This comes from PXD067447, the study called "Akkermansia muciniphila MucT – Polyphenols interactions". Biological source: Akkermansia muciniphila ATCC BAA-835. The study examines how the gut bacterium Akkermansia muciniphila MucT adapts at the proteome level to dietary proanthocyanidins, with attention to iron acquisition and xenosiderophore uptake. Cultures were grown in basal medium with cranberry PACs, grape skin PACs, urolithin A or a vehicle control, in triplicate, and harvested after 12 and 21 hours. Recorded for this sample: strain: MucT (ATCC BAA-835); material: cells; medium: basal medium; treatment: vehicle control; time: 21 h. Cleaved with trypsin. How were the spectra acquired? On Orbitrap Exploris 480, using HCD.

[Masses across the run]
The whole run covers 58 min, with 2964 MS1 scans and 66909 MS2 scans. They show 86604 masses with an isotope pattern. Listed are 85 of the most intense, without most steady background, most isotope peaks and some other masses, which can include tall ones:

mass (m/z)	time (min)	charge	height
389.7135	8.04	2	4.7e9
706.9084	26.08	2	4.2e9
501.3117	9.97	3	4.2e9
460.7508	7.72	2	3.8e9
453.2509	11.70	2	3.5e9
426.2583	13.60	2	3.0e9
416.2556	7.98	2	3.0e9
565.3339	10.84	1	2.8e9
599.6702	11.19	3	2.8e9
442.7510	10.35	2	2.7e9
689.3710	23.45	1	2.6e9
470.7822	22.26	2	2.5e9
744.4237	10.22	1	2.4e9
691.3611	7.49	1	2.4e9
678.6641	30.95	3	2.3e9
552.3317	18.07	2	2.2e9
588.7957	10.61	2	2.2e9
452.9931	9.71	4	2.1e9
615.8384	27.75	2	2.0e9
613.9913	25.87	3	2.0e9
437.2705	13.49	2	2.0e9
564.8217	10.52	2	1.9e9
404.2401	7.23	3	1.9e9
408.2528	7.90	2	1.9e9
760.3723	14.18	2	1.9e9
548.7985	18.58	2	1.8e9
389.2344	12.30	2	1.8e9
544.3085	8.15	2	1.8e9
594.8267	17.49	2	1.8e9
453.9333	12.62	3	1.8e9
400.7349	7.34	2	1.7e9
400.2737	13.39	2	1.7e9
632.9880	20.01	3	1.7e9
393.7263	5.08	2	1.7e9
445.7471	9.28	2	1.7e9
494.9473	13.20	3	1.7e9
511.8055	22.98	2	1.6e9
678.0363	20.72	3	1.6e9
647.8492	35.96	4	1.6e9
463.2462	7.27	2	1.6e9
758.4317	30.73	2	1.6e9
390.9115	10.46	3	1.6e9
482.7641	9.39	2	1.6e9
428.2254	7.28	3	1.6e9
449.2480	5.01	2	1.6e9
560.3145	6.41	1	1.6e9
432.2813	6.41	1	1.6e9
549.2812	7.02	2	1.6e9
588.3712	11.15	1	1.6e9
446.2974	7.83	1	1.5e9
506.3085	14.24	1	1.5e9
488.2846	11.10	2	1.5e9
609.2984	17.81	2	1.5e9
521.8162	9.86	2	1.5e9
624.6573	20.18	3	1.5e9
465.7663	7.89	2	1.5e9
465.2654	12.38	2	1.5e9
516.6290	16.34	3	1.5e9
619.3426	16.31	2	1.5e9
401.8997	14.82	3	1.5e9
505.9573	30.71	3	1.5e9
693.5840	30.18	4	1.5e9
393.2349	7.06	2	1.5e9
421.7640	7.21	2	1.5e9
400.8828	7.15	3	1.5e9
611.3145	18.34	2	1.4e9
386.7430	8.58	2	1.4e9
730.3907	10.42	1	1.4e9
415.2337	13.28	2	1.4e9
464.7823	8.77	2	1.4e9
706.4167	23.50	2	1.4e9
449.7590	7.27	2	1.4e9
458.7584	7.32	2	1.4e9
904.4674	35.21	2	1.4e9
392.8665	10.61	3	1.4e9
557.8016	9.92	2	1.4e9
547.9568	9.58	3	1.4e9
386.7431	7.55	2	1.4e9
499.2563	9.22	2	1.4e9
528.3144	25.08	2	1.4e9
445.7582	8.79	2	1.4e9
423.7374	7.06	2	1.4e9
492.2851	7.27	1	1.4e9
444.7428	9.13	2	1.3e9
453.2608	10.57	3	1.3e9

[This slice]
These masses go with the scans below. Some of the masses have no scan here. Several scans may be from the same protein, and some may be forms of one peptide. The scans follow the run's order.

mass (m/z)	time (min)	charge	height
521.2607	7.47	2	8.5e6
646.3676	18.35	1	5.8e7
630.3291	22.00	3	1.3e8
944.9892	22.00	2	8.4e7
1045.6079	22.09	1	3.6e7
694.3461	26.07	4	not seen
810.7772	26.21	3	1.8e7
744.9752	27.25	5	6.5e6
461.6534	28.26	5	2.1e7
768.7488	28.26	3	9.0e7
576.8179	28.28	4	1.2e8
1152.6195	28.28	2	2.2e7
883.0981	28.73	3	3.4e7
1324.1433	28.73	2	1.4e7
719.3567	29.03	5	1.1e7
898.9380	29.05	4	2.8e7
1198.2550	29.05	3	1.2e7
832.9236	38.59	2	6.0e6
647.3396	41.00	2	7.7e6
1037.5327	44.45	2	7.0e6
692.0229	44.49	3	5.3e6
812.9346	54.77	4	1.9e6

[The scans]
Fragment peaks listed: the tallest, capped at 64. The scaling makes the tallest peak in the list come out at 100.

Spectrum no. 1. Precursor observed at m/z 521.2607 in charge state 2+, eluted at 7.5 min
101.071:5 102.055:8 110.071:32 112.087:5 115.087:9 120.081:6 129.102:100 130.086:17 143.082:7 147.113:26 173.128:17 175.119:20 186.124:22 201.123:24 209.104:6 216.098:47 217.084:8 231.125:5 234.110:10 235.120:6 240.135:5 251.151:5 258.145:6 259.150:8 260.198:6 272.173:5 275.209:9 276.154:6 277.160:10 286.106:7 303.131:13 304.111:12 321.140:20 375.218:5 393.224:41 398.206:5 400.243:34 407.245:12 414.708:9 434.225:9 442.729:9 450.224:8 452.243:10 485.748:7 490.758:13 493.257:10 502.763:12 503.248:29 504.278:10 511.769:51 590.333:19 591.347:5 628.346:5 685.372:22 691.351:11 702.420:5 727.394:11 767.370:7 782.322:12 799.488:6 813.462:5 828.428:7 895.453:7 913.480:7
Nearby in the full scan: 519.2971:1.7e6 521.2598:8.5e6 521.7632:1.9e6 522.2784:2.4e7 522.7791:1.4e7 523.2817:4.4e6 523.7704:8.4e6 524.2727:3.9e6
Assigned peaks:
Q immonium 101.071
E immonium 102.055
H immonium 110.071
a2+ 115.087
y1-H2O+ 129.102
y1-NH3+ 130.086
b2+ 143.082
y1+ 147.113
a3+ 186.124
y4++ 259.150
y2+ 260.198
y6++ 414.708
y7++ 450.224
y8++ 485.748
y5+ 691.351
b7+ 782.322
Candidate: AAAHC[+71.0371]QELK
How sure: very likely, 85%
Other candidates: n/a

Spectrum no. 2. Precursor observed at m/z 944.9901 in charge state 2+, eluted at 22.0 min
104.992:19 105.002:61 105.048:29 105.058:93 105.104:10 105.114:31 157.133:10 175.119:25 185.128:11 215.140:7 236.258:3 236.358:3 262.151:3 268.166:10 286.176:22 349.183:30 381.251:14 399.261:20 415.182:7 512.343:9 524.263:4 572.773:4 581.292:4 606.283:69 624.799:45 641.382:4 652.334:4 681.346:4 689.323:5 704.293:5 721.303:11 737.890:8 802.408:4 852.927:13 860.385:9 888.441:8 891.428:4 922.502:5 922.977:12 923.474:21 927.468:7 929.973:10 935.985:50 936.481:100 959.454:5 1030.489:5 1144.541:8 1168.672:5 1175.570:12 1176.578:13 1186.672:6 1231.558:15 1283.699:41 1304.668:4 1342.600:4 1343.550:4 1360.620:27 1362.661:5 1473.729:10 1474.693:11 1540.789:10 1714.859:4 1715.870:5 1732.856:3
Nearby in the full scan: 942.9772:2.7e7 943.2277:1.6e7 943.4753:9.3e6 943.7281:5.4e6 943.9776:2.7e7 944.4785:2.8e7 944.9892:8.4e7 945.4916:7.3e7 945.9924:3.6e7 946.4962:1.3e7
Assigned peaks:
a2+ 157.133
y1+ 175.119
b2+ 185.128
internal IT 215.140
y2+ 262.151
b3-H2O+ 268.166
b3+ 286.176
y3+ 349.183
b4-H2O+ 381.251
b4+ 399.261
b5+ 512.343
y9++ 524.263
y10-NH3++ 572.773
y10++ 581.292
y5+ 606.283
y11++ 624.799
b6+ 641.382
y12++ 689.323
y6-NH3+ 704.293
y6+ 721.303
y14++ 802.408
y15++ 852.927
y7-NH3+ 860.385
p-H2O++ 935.985
p-NH3++ 936.481
y8-NH3+ 959.454
y9-NH3+ 1030.489
y10-NH3+ 1144.541
b11+ 1168.672
y11-NH3+ 1231.558
b12+ 1283.699
y12-NH3+ 1360.620
b14+ 1540.789
b16+ 1714.859
b16+ isotope 1715.870
Candidate: AITLIESNAVRDQESSR
How sure: near certain, 99%
Other candidates: n/a

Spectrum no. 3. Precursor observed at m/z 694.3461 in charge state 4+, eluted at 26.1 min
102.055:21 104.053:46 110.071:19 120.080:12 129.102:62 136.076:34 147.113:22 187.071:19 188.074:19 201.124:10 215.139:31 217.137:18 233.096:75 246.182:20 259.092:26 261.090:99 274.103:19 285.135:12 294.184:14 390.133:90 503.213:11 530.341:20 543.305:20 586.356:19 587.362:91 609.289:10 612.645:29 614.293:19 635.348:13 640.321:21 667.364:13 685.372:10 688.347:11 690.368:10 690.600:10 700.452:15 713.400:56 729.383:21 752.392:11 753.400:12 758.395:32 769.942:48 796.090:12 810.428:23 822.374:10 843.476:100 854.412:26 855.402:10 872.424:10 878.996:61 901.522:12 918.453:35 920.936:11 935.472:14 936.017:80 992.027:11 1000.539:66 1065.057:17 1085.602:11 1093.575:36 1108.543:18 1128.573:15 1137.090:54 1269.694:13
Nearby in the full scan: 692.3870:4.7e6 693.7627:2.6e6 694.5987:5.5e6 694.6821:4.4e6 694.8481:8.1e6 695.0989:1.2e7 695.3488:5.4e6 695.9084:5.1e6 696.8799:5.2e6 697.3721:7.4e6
Assigned peaks: no assignments
Candidate: none found

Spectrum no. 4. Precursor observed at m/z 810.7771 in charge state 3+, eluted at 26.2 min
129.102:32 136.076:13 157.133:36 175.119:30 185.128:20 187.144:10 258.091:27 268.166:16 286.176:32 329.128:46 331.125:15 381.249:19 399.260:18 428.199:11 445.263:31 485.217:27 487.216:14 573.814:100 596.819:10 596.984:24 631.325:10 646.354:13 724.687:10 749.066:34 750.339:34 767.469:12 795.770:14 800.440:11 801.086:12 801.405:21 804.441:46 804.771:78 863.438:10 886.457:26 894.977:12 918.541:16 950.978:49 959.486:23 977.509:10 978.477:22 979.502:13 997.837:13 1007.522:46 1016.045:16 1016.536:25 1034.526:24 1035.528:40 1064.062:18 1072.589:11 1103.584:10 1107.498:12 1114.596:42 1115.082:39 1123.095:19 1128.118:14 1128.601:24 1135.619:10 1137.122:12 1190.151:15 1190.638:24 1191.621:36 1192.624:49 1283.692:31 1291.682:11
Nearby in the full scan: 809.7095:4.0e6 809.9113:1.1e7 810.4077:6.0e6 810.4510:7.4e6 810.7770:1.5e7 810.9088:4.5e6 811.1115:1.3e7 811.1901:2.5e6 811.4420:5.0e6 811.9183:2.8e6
Assigned peaks:
a2+ 157.133
y1+ 175.119
b2+ 185.128
b3-H2O+ 268.166
b3+ 286.176
internal ESN 331.125
b4-H2O+ 381.249
b4+ 399.260
y8++ 445.263
y10++ 573.814
y11++ 631.325
y20+++ 749.066
p-H2O+++ 804.441
p-NH3+++ 804.771
y16-NH3++ 886.457
y16++ 894.977
y17-NH3++ 950.978
y17++ 959.486
y18-NH3++ 1007.522
y19-NH3++ 1064.062
y20++ 1123.095
y10-H2O+ 1128.601
b12+ 1283.692
Candidate: AITLIESNAVRDQESSRALISR as its M+1 isotope
How sure: very likely, 90%
Other candidates: n/a

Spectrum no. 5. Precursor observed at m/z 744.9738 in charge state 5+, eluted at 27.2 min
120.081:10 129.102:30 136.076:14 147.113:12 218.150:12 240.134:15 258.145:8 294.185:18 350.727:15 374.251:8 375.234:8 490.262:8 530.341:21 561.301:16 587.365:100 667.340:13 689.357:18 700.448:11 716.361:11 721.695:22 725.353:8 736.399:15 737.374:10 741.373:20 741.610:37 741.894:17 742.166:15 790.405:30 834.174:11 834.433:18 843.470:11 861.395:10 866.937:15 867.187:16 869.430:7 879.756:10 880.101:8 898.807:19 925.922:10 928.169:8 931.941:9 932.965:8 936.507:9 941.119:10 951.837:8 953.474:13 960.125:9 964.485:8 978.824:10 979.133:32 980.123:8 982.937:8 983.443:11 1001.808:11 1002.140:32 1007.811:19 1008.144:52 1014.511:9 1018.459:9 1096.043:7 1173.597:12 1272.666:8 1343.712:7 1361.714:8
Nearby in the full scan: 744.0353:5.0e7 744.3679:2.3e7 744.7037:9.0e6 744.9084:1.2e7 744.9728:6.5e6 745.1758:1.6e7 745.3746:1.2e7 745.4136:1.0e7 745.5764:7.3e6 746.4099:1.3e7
Assigned peaks:
F immonium 120.081
y1-H2O+ 129.102
y1+ 147.113
b3-H2O+ 240.134
b3+ 258.145
y6++ 294.185
y7++ 350.727
y3+ 374.251
y5+ 530.341
y6+ 587.365
y7+ 700.448
p-H2O^5 741.373
y17++ 843.470
b16++ 861.395
b17++ 925.922
b18++ 982.937
b18++ isotope 983.443
b29+++ 1007.811
b29+++ isotope 1008.144
b19++ 1018.459
Candidate: GSIMGDKTRMEELSGEENAFIRPSPSGGSLGGVARK
How sure: very likely, 90%
Other candidates: n/a
Probably mixed in: IAYREMPEELRGKYQYYTQADLSR, charge 4, m/z 745.87; its peaks: y3+ 375.234, y4+ 490.262, y5+ 561.301, y6+ 689.357, y7+ 790.405, y8+ 953.474

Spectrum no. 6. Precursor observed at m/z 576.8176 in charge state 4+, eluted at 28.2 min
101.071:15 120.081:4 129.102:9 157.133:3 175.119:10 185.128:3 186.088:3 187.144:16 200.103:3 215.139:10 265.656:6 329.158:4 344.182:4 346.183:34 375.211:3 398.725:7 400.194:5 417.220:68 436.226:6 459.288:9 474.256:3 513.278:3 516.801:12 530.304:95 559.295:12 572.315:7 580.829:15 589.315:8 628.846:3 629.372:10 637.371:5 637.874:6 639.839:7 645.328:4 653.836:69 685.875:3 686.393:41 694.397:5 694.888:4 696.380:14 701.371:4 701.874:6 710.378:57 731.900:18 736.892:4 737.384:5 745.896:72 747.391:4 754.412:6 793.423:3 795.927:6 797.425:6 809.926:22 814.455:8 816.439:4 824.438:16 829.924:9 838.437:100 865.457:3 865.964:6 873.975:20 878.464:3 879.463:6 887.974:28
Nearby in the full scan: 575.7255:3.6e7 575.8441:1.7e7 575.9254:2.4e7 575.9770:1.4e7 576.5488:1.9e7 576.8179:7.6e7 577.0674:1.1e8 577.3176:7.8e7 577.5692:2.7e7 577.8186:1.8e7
Assigned peaks:
Q immonium 101.071
F immonium 120.081
internal LA-CO 157.133
y1+ 175.119
internal LA 185.128
internal QG 186.088
internal AQ 200.103
y5++ 265.656
y3-NH3+ 329.158
y3+ 346.183
b3+ 375.211
y4-NH3+ 400.194
y4+ 417.220
b11+++ 436.226
y5-NH3+ 513.278
y5+ 530.304
b15+++ 559.295
p-H2O++++ 572.315
b10++ 589.315
y6+ 629.372
b11-NH3++ 645.328
b11++ 653.836
y7+ 686.393
b12-H2O++ 701.371
b12-H2O++ isotope 701.874
b12++ 710.378
b13-H2O++ 736.892
b13-NH3++ 737.384
b13++ 745.896
y8-NH3+ 797.425
b14++ 809.926
y8+ 814.455
b15-NH3++ 829.924
b15++ 838.437
b16-NH3++ 879.463
b16++ 887.974
Candidate: FARPHRPSVEELAQGVLAGNR
How sure: very likely, 90%
Other candidates: n/a

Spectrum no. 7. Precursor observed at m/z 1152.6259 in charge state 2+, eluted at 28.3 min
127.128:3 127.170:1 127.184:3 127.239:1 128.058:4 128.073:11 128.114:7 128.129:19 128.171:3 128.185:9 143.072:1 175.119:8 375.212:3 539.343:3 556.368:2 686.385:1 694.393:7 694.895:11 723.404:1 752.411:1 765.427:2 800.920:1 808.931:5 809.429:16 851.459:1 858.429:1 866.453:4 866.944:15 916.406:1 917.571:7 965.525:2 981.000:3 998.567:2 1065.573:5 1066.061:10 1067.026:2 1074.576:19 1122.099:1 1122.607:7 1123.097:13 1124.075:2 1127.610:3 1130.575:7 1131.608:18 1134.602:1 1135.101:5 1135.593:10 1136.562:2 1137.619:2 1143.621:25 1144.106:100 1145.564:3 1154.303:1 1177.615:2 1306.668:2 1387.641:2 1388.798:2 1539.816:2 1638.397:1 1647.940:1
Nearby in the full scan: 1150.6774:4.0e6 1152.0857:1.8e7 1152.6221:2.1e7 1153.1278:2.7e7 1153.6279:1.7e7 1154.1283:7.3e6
The same neutral mass as scan 6, in a different charge state and at about the same time. Shared peaks include scan 6's b3+, y1+ and y7+.
Assigned peaks:
y1+ 175.119
b3+ 375.212
y7+ 686.385
b6+ 765.427
b14-H2O++ 800.920
y18++ 965.525
y10+ 998.567
b20++ 1065.573
y11+ 1127.610
p-H2O++ 1143.621
p-NH3++ 1144.106
b10+ 1177.615
b11+ 1306.668
y15+ 1539.816
Candidate: FARPHRPSVEELAQGVLAGNR
How sure: very likely, 90%
Other candidates: n/a

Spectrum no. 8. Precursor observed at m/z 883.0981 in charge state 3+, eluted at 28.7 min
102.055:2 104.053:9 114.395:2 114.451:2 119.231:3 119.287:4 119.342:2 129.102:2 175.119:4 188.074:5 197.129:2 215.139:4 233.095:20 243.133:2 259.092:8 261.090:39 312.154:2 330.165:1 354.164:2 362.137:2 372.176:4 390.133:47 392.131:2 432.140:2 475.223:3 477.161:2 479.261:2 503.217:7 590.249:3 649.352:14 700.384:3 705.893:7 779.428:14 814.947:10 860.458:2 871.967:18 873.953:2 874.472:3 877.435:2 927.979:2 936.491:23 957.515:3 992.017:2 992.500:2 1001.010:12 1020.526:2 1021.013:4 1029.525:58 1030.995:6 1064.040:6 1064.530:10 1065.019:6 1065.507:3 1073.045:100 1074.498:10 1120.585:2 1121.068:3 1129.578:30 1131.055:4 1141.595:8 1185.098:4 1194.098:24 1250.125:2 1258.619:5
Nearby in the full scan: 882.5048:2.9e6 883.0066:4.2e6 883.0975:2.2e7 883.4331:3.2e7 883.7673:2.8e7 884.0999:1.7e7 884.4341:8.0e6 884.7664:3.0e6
Assigned peaks:
E immonium 102.055
M immonium 104.053
y1+ 175.119
internal EL-CO 215.139
a2+ 233.095
internal EL 243.133
internal EE 259.092
b2+ 261.090
internal ELS-H2O 312.154
internal ELS 330.165
internal EEL-H2O 354.164
a3+ 362.137
internal EEL 372.176
b3+ 390.133
a4+ 475.223
y11++ 479.261
b4+ 503.217
b5+ 590.249
y14++ 649.352
y15++ 705.893
y16++ 779.428
y17++ 814.947
y10+ 860.458
y18++ 871.967
y19-NH3++ 927.979
y19++ 936.491
y11+ 957.515
y20-NH3++ 992.500
y20++ 1001.010
y21-NH3++ 1021.013
y21++ 1029.525
y22-H2O++ 1064.040
y22-NH3++ 1064.530
y22++ 1073.045
y23-NH3++ 1121.068
y23++ 1129.578
y13+ 1141.595
y24-H2O++ 1185.098
y24++ 1194.098
y25++ 1258.619
Candidate: MEELSGEENAFIRPSPSGGSLGGVAR
How sure: near certain, 99%
Other candidates: n/a

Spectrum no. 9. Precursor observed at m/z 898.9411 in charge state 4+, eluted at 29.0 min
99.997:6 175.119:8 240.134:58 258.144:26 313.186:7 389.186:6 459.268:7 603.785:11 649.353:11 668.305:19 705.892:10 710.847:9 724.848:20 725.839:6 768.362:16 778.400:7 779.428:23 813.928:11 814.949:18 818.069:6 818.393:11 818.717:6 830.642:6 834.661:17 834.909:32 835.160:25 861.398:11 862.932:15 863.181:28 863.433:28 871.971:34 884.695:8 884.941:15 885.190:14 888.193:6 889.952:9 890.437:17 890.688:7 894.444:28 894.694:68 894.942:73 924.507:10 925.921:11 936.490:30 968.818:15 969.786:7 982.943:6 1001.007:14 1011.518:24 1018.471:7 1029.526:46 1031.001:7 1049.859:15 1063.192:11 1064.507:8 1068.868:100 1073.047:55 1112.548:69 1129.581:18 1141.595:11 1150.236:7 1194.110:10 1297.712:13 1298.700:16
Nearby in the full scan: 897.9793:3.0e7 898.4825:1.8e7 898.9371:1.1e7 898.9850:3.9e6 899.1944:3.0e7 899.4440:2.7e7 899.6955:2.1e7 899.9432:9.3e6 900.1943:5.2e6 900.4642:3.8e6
Against scan 5, this peptide measures about 128.10 Da lighter. The peaks in common include scan 5's b3+, b16++, b17++, b18++ and b19++. Shifted by that mass, divided by the ion's charge: scan 5's y6+ to 459.268 (y5+ here), y17++ to 779.428 (y16++ here).
Assigned peaks:
y1+ 175.119
b3-H2O+ 240.134
b3+ 258.144
b4+ 389.186
y5+ 459.268
b11++ 603.785
y14++ 649.353
b12++ 668.305
y15++ 705.892
b13++ 724.848
b14++ 768.362
y16++ 779.428
y17++ 814.949
b22+++ 818.069
y32++++ 834.661
y32++++ isotope 834.909
y32++++ 2nd isotope 835.160
b16++ 861.398
y33++++ 862.932
y33++++ isotope 863.181
y33++++ 2nd isotope 863.433
y18++ 871.971
y34++++ 884.695
y34++++ isotope 884.941
y34++++ 2nd isotope 885.190
p-H2O++++ 894.444
p-NH3++++ 894.694
p-NH3++++ isotope 894.942
b17++ 925.921
y19++ 936.490
y28+++ 968.818
b18++ 982.943
y20++ 1001.007
y29+++ 1011.518
b19++ 1018.471
y21++ 1029.526
y30+++ 1049.859
b31+++ 1064.507
y31+++ 1068.868
y22++ 1073.047
y32+++ 1112.548
y23++ 1129.581
y13+ 1141.595
y33+++ 1150.236
y24++ 1194.110
y14+ 1297.712
Candidate: GSIMGDKTRMEELSGEENAFIRPSPSGGSLGGVAR
How sure: near certain, 99%
Other candidates: n/a

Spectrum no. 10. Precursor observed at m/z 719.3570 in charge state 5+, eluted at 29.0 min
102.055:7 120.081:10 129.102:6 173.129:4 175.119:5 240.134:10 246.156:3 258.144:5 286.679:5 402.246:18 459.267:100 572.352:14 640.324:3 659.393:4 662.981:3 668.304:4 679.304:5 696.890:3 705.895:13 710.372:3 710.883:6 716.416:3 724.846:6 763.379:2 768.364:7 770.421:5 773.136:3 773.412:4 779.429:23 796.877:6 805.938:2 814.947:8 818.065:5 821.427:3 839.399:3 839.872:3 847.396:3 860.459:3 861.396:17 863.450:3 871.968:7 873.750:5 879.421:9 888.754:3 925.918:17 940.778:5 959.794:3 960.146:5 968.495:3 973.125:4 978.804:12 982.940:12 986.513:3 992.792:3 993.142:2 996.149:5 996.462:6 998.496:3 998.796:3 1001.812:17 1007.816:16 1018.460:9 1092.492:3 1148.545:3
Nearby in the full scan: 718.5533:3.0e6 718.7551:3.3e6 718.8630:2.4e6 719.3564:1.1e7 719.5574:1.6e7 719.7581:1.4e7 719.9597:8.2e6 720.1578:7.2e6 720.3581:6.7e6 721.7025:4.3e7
Same neutral mass as scan 9, in a different charge state and at about the same time. The peaks in common include that scan's b19++, b22+++, y1+, y5+, y15++, y16++, y17++ and y18++.
Assigned peaks:
E immonium 102.055
F immonium 120.081
y1+ 175.119
b3-H2O+ 240.134
y2+ 246.156
b3+ 258.144
y6++ 286.679
y4+ 402.246
y5+ 459.267
y6+ 572.352
y7+ 659.393
b12++ 668.304
b19+++ 679.304
y15-H2O++ 696.890
y15++ 705.895
y8+ 716.416
b13++ 724.846
b14++ 768.364
y16-H2O++ 770.421
y16++ 779.429
b15++ 796.877
y17-H2O++ 805.938
y17++ 814.947
b22+++ 818.065
y10+ 860.459
b16++ 861.396
y18-NH3++ 863.450
y18++ 871.968
b24+++ 879.421
b17++ 925.918
b26+++ 940.778
b27+++ 959.794
b28+++ 978.804
b18++ 982.940
b29+++ 1007.816
b19++ 1018.460
b21++ 1148.545
Candidate: GSIMGDKTRMEELSGEENAFIRPSPSGGSLGGVAR
How sure: near certain, 99%
Other candidates: n/a

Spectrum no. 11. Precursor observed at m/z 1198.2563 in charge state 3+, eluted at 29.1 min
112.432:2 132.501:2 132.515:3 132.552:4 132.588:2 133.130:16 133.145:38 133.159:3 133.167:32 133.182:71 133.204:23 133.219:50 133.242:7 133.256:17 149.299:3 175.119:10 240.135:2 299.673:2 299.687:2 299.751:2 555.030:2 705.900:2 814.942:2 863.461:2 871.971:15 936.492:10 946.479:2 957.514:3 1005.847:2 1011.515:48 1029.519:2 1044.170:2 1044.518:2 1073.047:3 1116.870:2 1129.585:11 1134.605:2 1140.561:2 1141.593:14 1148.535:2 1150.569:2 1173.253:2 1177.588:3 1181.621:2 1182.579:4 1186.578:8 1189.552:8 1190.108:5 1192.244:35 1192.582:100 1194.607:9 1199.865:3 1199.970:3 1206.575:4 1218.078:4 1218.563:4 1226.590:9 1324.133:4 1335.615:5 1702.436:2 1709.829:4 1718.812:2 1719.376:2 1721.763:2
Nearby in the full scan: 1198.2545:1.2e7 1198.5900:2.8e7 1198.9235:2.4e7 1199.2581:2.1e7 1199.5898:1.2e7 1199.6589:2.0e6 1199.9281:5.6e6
The same neutral mass as scan 10, in a different charge state and at about the same time. Shared peaks include that scan's b21++, y1+, y15++, y17++ and y18++.
Assigned peaks:
y1+ 175.119
b3-H2O+ 240.135
y15++ 705.900
y17++ 814.942
y18-NH3++ 863.461
y18++ 871.971
y19++ 936.492
b9+ 946.479
y11+ 957.514
y21++ 1029.519
y22++ 1073.047
y23++ 1129.585
y13+ 1141.593
b21++ 1148.535
b11-NH3+ 1189.552
p-H2O+++ 1192.244
p-NH3+++ 1192.582
b11+ 1206.575
b22-NH3++ 1218.078
b22++ 1226.590
y26++ 1324.133
b12+ 1335.615
b34++ 1709.829
b16+ 1721.763
Candidate: GSIMGDKTRMEELSGEENAFIRPSPSGGSLGGVAR
How sure: very likely, 90%
Other candidates: n/a

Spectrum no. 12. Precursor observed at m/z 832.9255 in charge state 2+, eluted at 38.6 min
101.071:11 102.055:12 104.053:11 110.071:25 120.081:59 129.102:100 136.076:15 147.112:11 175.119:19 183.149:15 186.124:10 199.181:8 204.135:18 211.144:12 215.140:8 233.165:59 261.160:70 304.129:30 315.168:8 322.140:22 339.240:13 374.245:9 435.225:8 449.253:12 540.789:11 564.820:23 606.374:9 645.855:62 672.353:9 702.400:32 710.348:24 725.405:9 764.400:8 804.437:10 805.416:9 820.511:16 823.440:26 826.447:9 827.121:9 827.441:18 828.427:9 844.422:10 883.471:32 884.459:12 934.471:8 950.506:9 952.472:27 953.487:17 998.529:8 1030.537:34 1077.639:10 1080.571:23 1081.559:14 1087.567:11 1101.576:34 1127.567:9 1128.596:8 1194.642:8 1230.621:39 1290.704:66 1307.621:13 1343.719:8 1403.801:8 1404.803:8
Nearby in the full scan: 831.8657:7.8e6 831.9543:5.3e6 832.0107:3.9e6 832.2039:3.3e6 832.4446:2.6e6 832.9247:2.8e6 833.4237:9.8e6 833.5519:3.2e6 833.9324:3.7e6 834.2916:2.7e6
Assigned peaks:
E immonium 102.055
F immonium 120.081
y1-H2O+ 129.102
Y immonium 136.076
y1+ 147.112
b3-H2O+ 304.129
b3+ 322.140
b4+ 435.225
y3+ 449.253
y11++ 672.353
y5+ 725.405
y6+ 826.447
y7+ 883.471
y8+ 1030.537
y9+ 1101.576
y10+ 1230.621
y11+ 1343.719
Candidate: SSFIEAFGTYLC[+71.0371]KK
How sure: likely, 75%
Other candidates: n/a

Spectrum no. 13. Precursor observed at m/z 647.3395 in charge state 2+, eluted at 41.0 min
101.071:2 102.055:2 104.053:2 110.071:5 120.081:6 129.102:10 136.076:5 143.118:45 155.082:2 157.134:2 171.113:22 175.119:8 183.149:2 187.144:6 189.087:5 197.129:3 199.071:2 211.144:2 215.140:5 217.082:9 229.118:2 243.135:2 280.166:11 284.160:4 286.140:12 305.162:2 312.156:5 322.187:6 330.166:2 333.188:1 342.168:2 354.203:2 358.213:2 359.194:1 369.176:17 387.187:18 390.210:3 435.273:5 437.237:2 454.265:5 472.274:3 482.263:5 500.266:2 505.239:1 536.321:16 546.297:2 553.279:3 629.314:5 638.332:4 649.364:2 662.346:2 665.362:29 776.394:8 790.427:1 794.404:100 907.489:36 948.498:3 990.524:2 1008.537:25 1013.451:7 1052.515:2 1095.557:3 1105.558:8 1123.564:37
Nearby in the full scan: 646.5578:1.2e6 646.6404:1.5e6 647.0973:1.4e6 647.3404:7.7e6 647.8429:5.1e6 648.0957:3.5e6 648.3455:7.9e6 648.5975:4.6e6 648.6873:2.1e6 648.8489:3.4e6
Assigned peaks:
E immonium 102.055
F immonium 120.081
a2+ 143.118
b2+ 171.113
y1+ 175.119
internal TI-CO 187.144
internal DT-CO 189.087
internal TI-H2O 197.129
internal DT-H2O 199.071
internal TI 215.140
internal DT 217.082
internal LD 229.118
internal IE 243.135
b3+ 286.140
y2-NH3+ 305.162
internal LDT-H2O 312.156
y2+ 322.187
internal LDT 330.166
y5++ 333.188
a4+ 359.194
b4-H2O+ 369.176
b4+ 387.187
y3+ 435.273
a5+ 472.274
b5-H2O+ 482.263
b5+ 500.266
y4+ 536.321
y9-H2O++ 553.279
b6+ 629.314
p-H2O++ 638.332
y5+ 665.362
y6-H2O+ 776.394
y6+ 794.404
y7+ 907.489
y8-H2O+ 990.524
y8+ 1008.537
y9-H2O+ 1105.558
y9+ 1123.564
Candidate: GLDTIEETLFR
How sure: near certain, 99%
Other candidates: n/a
Probably mixed in: HADLVLPGVTYAEKFGTMINVTGR, charge 4, m/z 648.09; its peaks: y5+ 546.297, b6+ 649.364, y7+ 790.427, y9+ 948.498, y10+ 1095.557

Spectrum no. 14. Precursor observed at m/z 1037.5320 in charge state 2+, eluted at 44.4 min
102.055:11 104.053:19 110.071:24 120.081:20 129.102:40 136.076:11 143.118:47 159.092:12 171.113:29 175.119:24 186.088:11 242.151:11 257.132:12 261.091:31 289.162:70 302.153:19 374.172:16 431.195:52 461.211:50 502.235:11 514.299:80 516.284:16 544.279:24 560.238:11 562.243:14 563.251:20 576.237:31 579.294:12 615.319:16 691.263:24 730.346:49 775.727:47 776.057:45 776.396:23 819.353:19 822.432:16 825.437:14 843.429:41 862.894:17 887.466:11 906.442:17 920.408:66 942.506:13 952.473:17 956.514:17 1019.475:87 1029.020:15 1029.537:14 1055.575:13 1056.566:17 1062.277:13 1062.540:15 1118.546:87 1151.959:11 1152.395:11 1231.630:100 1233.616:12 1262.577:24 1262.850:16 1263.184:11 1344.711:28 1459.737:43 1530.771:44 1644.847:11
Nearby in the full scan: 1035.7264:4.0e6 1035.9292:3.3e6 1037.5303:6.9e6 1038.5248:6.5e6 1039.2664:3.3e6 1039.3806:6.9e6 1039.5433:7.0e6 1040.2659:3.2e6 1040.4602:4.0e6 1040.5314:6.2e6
Assigned peaks:
E immonium 102.055
M immonium 104.053
a2+ 143.118
b2+ 171.113
y1+ 175.119
internal ME 261.091
y2+ 289.162
b3+ 302.153
internal IME 374.172
b4+ 431.195
y4+ 461.211
a5+ 516.284
b5+ 544.279
y5+ 576.237
b6+ 615.319
y6+ 691.263
b7+ 730.346
y7+ 819.353
y15++ 822.432
b8+ 843.429
y8+ 920.408
y17++ 952.473
b9+ 956.514
y9+ 1019.475
p-NH3++ 1029.020
b10+ 1055.575
y10+ 1118.546
y11+ 1231.630
y12+ 1344.711
y13+ 1459.737
y14+ 1530.771
Candidate: GIMELADILVVTKDDGDNR
How sure: near certain, 99%
Other candidates: n/a

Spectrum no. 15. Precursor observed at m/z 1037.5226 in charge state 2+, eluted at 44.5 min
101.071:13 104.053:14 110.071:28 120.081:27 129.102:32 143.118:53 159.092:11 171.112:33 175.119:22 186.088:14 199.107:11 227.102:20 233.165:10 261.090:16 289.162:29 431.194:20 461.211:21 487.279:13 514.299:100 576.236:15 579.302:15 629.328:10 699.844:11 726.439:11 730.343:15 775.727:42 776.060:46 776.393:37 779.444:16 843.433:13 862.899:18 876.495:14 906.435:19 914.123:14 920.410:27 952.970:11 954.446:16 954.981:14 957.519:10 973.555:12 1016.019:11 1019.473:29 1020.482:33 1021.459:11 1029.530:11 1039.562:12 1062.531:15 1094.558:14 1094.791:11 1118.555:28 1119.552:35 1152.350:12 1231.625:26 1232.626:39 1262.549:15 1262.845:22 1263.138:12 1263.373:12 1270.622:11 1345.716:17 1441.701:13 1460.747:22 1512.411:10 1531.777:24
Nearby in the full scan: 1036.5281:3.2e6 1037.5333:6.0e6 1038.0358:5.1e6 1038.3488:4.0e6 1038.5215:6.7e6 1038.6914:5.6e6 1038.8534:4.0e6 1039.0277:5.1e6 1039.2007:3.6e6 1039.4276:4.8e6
Same precursor as scan 14 and at about the same time. Recurring here: scan 14's b8+, y1+, y2+, y4+, y5+, y8+, y9+ and y11+.
Assigned peaks:
M immonium 104.053
a2+ 143.118
b2+ 171.112
y1+ 175.119
y2+ 289.162
b4+ 431.194
y4+ 461.211
y5+ 576.236
b7+ 730.343
b8+ 843.433
y8+ 920.410
y9+ 1019.473
y9+ isotope 1020.482
y11+ 1231.625
y11+ isotope 1232.626
Candidate: GIMELADILVVTKDDGDNR
How sure: very likely, 90%
Other candidates: n/a

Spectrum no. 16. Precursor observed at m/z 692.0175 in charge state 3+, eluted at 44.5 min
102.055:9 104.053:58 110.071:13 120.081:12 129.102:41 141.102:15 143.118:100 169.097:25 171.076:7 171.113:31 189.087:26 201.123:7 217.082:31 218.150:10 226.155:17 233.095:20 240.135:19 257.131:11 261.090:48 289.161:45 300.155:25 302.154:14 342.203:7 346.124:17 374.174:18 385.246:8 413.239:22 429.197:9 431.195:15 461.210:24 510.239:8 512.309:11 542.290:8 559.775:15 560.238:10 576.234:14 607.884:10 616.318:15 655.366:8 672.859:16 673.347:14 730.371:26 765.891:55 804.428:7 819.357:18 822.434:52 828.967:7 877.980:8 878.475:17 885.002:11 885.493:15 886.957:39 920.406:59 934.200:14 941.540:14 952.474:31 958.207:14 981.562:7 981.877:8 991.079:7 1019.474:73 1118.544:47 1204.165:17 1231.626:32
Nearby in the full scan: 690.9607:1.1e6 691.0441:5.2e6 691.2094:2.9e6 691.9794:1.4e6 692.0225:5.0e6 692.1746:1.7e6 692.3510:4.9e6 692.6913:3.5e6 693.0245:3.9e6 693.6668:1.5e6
The same neutral mass as scan 15, at another charge and at about the same time. Recurring here: scan 15's b2+, b4+, y2+, y4+, y5+, y8+, y9+ and y11+.
Assigned peaks:
E immonium 102.055
M immonium 104.053
a2+ 143.118
b2+ 171.113
internal VT 201.123
internal ME-CO 233.095
internal ME 261.090
y2+ 289.161
internal LAD 300.155
b3+ 302.154
internal DIL 342.203
internal IME 374.174
internal LADI 413.239
internal ELAD 429.197
b4+ 431.195
y4+ 461.210
y9++ 510.239
y10++ 559.775
y5+ 576.234
y11++ 616.318
y12++ 672.859
y13++ 730.371
y14++ 765.891
y7+ 819.357
y15++ 822.434
y16++ 886.957
y8+ 920.406
y17++ 952.474
y9+ 1019.474
y10+ 1118.544
y11+ 1231.626
Candidate: GIMELADILVVTKDDGDNR
How sure: very likely, 90%
Other candidates: n/a

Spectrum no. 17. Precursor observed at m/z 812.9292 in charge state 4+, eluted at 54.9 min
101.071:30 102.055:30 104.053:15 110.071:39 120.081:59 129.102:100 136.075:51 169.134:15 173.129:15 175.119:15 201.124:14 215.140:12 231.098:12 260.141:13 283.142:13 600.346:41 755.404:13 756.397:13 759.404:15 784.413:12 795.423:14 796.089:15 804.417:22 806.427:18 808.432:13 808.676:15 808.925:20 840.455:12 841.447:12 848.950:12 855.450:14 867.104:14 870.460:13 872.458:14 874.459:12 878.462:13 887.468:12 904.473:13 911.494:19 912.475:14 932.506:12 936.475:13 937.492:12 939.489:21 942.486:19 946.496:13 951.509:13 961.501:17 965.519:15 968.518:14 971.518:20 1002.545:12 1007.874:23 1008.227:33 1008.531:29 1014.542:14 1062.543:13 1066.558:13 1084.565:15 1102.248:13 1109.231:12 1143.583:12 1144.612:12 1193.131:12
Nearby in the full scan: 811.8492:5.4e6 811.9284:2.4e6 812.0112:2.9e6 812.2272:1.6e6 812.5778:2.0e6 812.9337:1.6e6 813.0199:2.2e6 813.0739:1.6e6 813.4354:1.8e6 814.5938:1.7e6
Assigned peaks: no assignments
Candidate: unassigned

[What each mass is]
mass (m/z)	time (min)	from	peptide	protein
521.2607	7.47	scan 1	AAAHC[+71.0371]QELK	LAO/AO transport system ATPase (B2UP59)
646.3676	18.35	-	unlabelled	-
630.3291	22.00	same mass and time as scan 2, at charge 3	AITLIESNAVRDQESSR	LAO/AO transport system ATPase (B2UP59)
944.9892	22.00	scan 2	AITLIESNAVRDQESSR	LAO/AO transport system ATPase (B2UP59)
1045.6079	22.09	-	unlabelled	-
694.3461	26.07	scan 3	unlabelled	-
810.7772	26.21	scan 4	AITLIESNAVRDQESSRALISR as its M+1 isotope	LAO/AO transport system ATPase (B2UP59)
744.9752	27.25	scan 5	GSIMGDKTRMEELSGEENAFIRPSPSGGSLGGVARK	LAO/AO transport system ATPase (B2UP59)
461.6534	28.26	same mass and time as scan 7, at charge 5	FARPHRPSVEELAQGVLAGNR	LAO/AO transport system ATPase (B2UP59)
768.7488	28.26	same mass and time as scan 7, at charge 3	FARPHRPSVEELAQGVLAGNR	LAO/AO transport system ATPase (B2UP59)
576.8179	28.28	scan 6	FARPHRPSVEELAQGVLAGNR	LAO/AO transport system ATPase (B2UP59)
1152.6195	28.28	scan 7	FARPHRPSVEELAQGVLAGNR	LAO/AO transport system ATPase (B2UP59)
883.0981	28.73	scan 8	MEELSGEENAFIRPSPSGGSLGGVAR	LAO/AO transport system ATPase (B2UP59)
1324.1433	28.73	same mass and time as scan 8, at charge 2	MEELSGEENAFIRPSPSGGSLGGVAR	LAO/AO transport system ATPase (B2UP59)
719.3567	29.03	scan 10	GSIMGDKTRMEELSGEENAFIRPSPSGGSLGGVAR	LAO/AO transport system ATPase (B2UP59)
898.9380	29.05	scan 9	GSIMGDKTRMEELSGEENAFIRPSPSGGSLGGVAR	LAO/AO transport system ATPase (B2UP59)
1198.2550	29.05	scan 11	GSIMGDKTRMEELSGEENAFIRPSPSGGSLGGVAR	LAO/AO transport system ATPase (B2UP59)
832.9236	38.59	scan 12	SSFIEAFGTYLC[+71.0371]KK (uncertain)	LAO/AO transport system ATPase (B2UP59), if the peptide is right
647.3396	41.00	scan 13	GLDTIEETLFR	LAO/AO transport system ATPase (B2UP59)
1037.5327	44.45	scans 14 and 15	GIMELADILVVTKDDGDNR	LAO/AO transport system ATPase (B2UP59)
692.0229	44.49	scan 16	GIMELADILVVTKDDGDNR	LAO/AO transport system ATPase (B2UP59)
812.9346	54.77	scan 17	unlabelled	-

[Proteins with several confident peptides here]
- Scans 1, 2, 4, 5, 6, 7, 8, 9, 10, 11, 13, 14, 15 and 16: 9 peptides of LAO/AO transport system ATPase (Amuc_2020, B2UP59). These scans cover residues 6-26, 32-53, 106-141, 196-214, 217-225 and 252-262 of its 339 residues. Scan 12 may belong here too.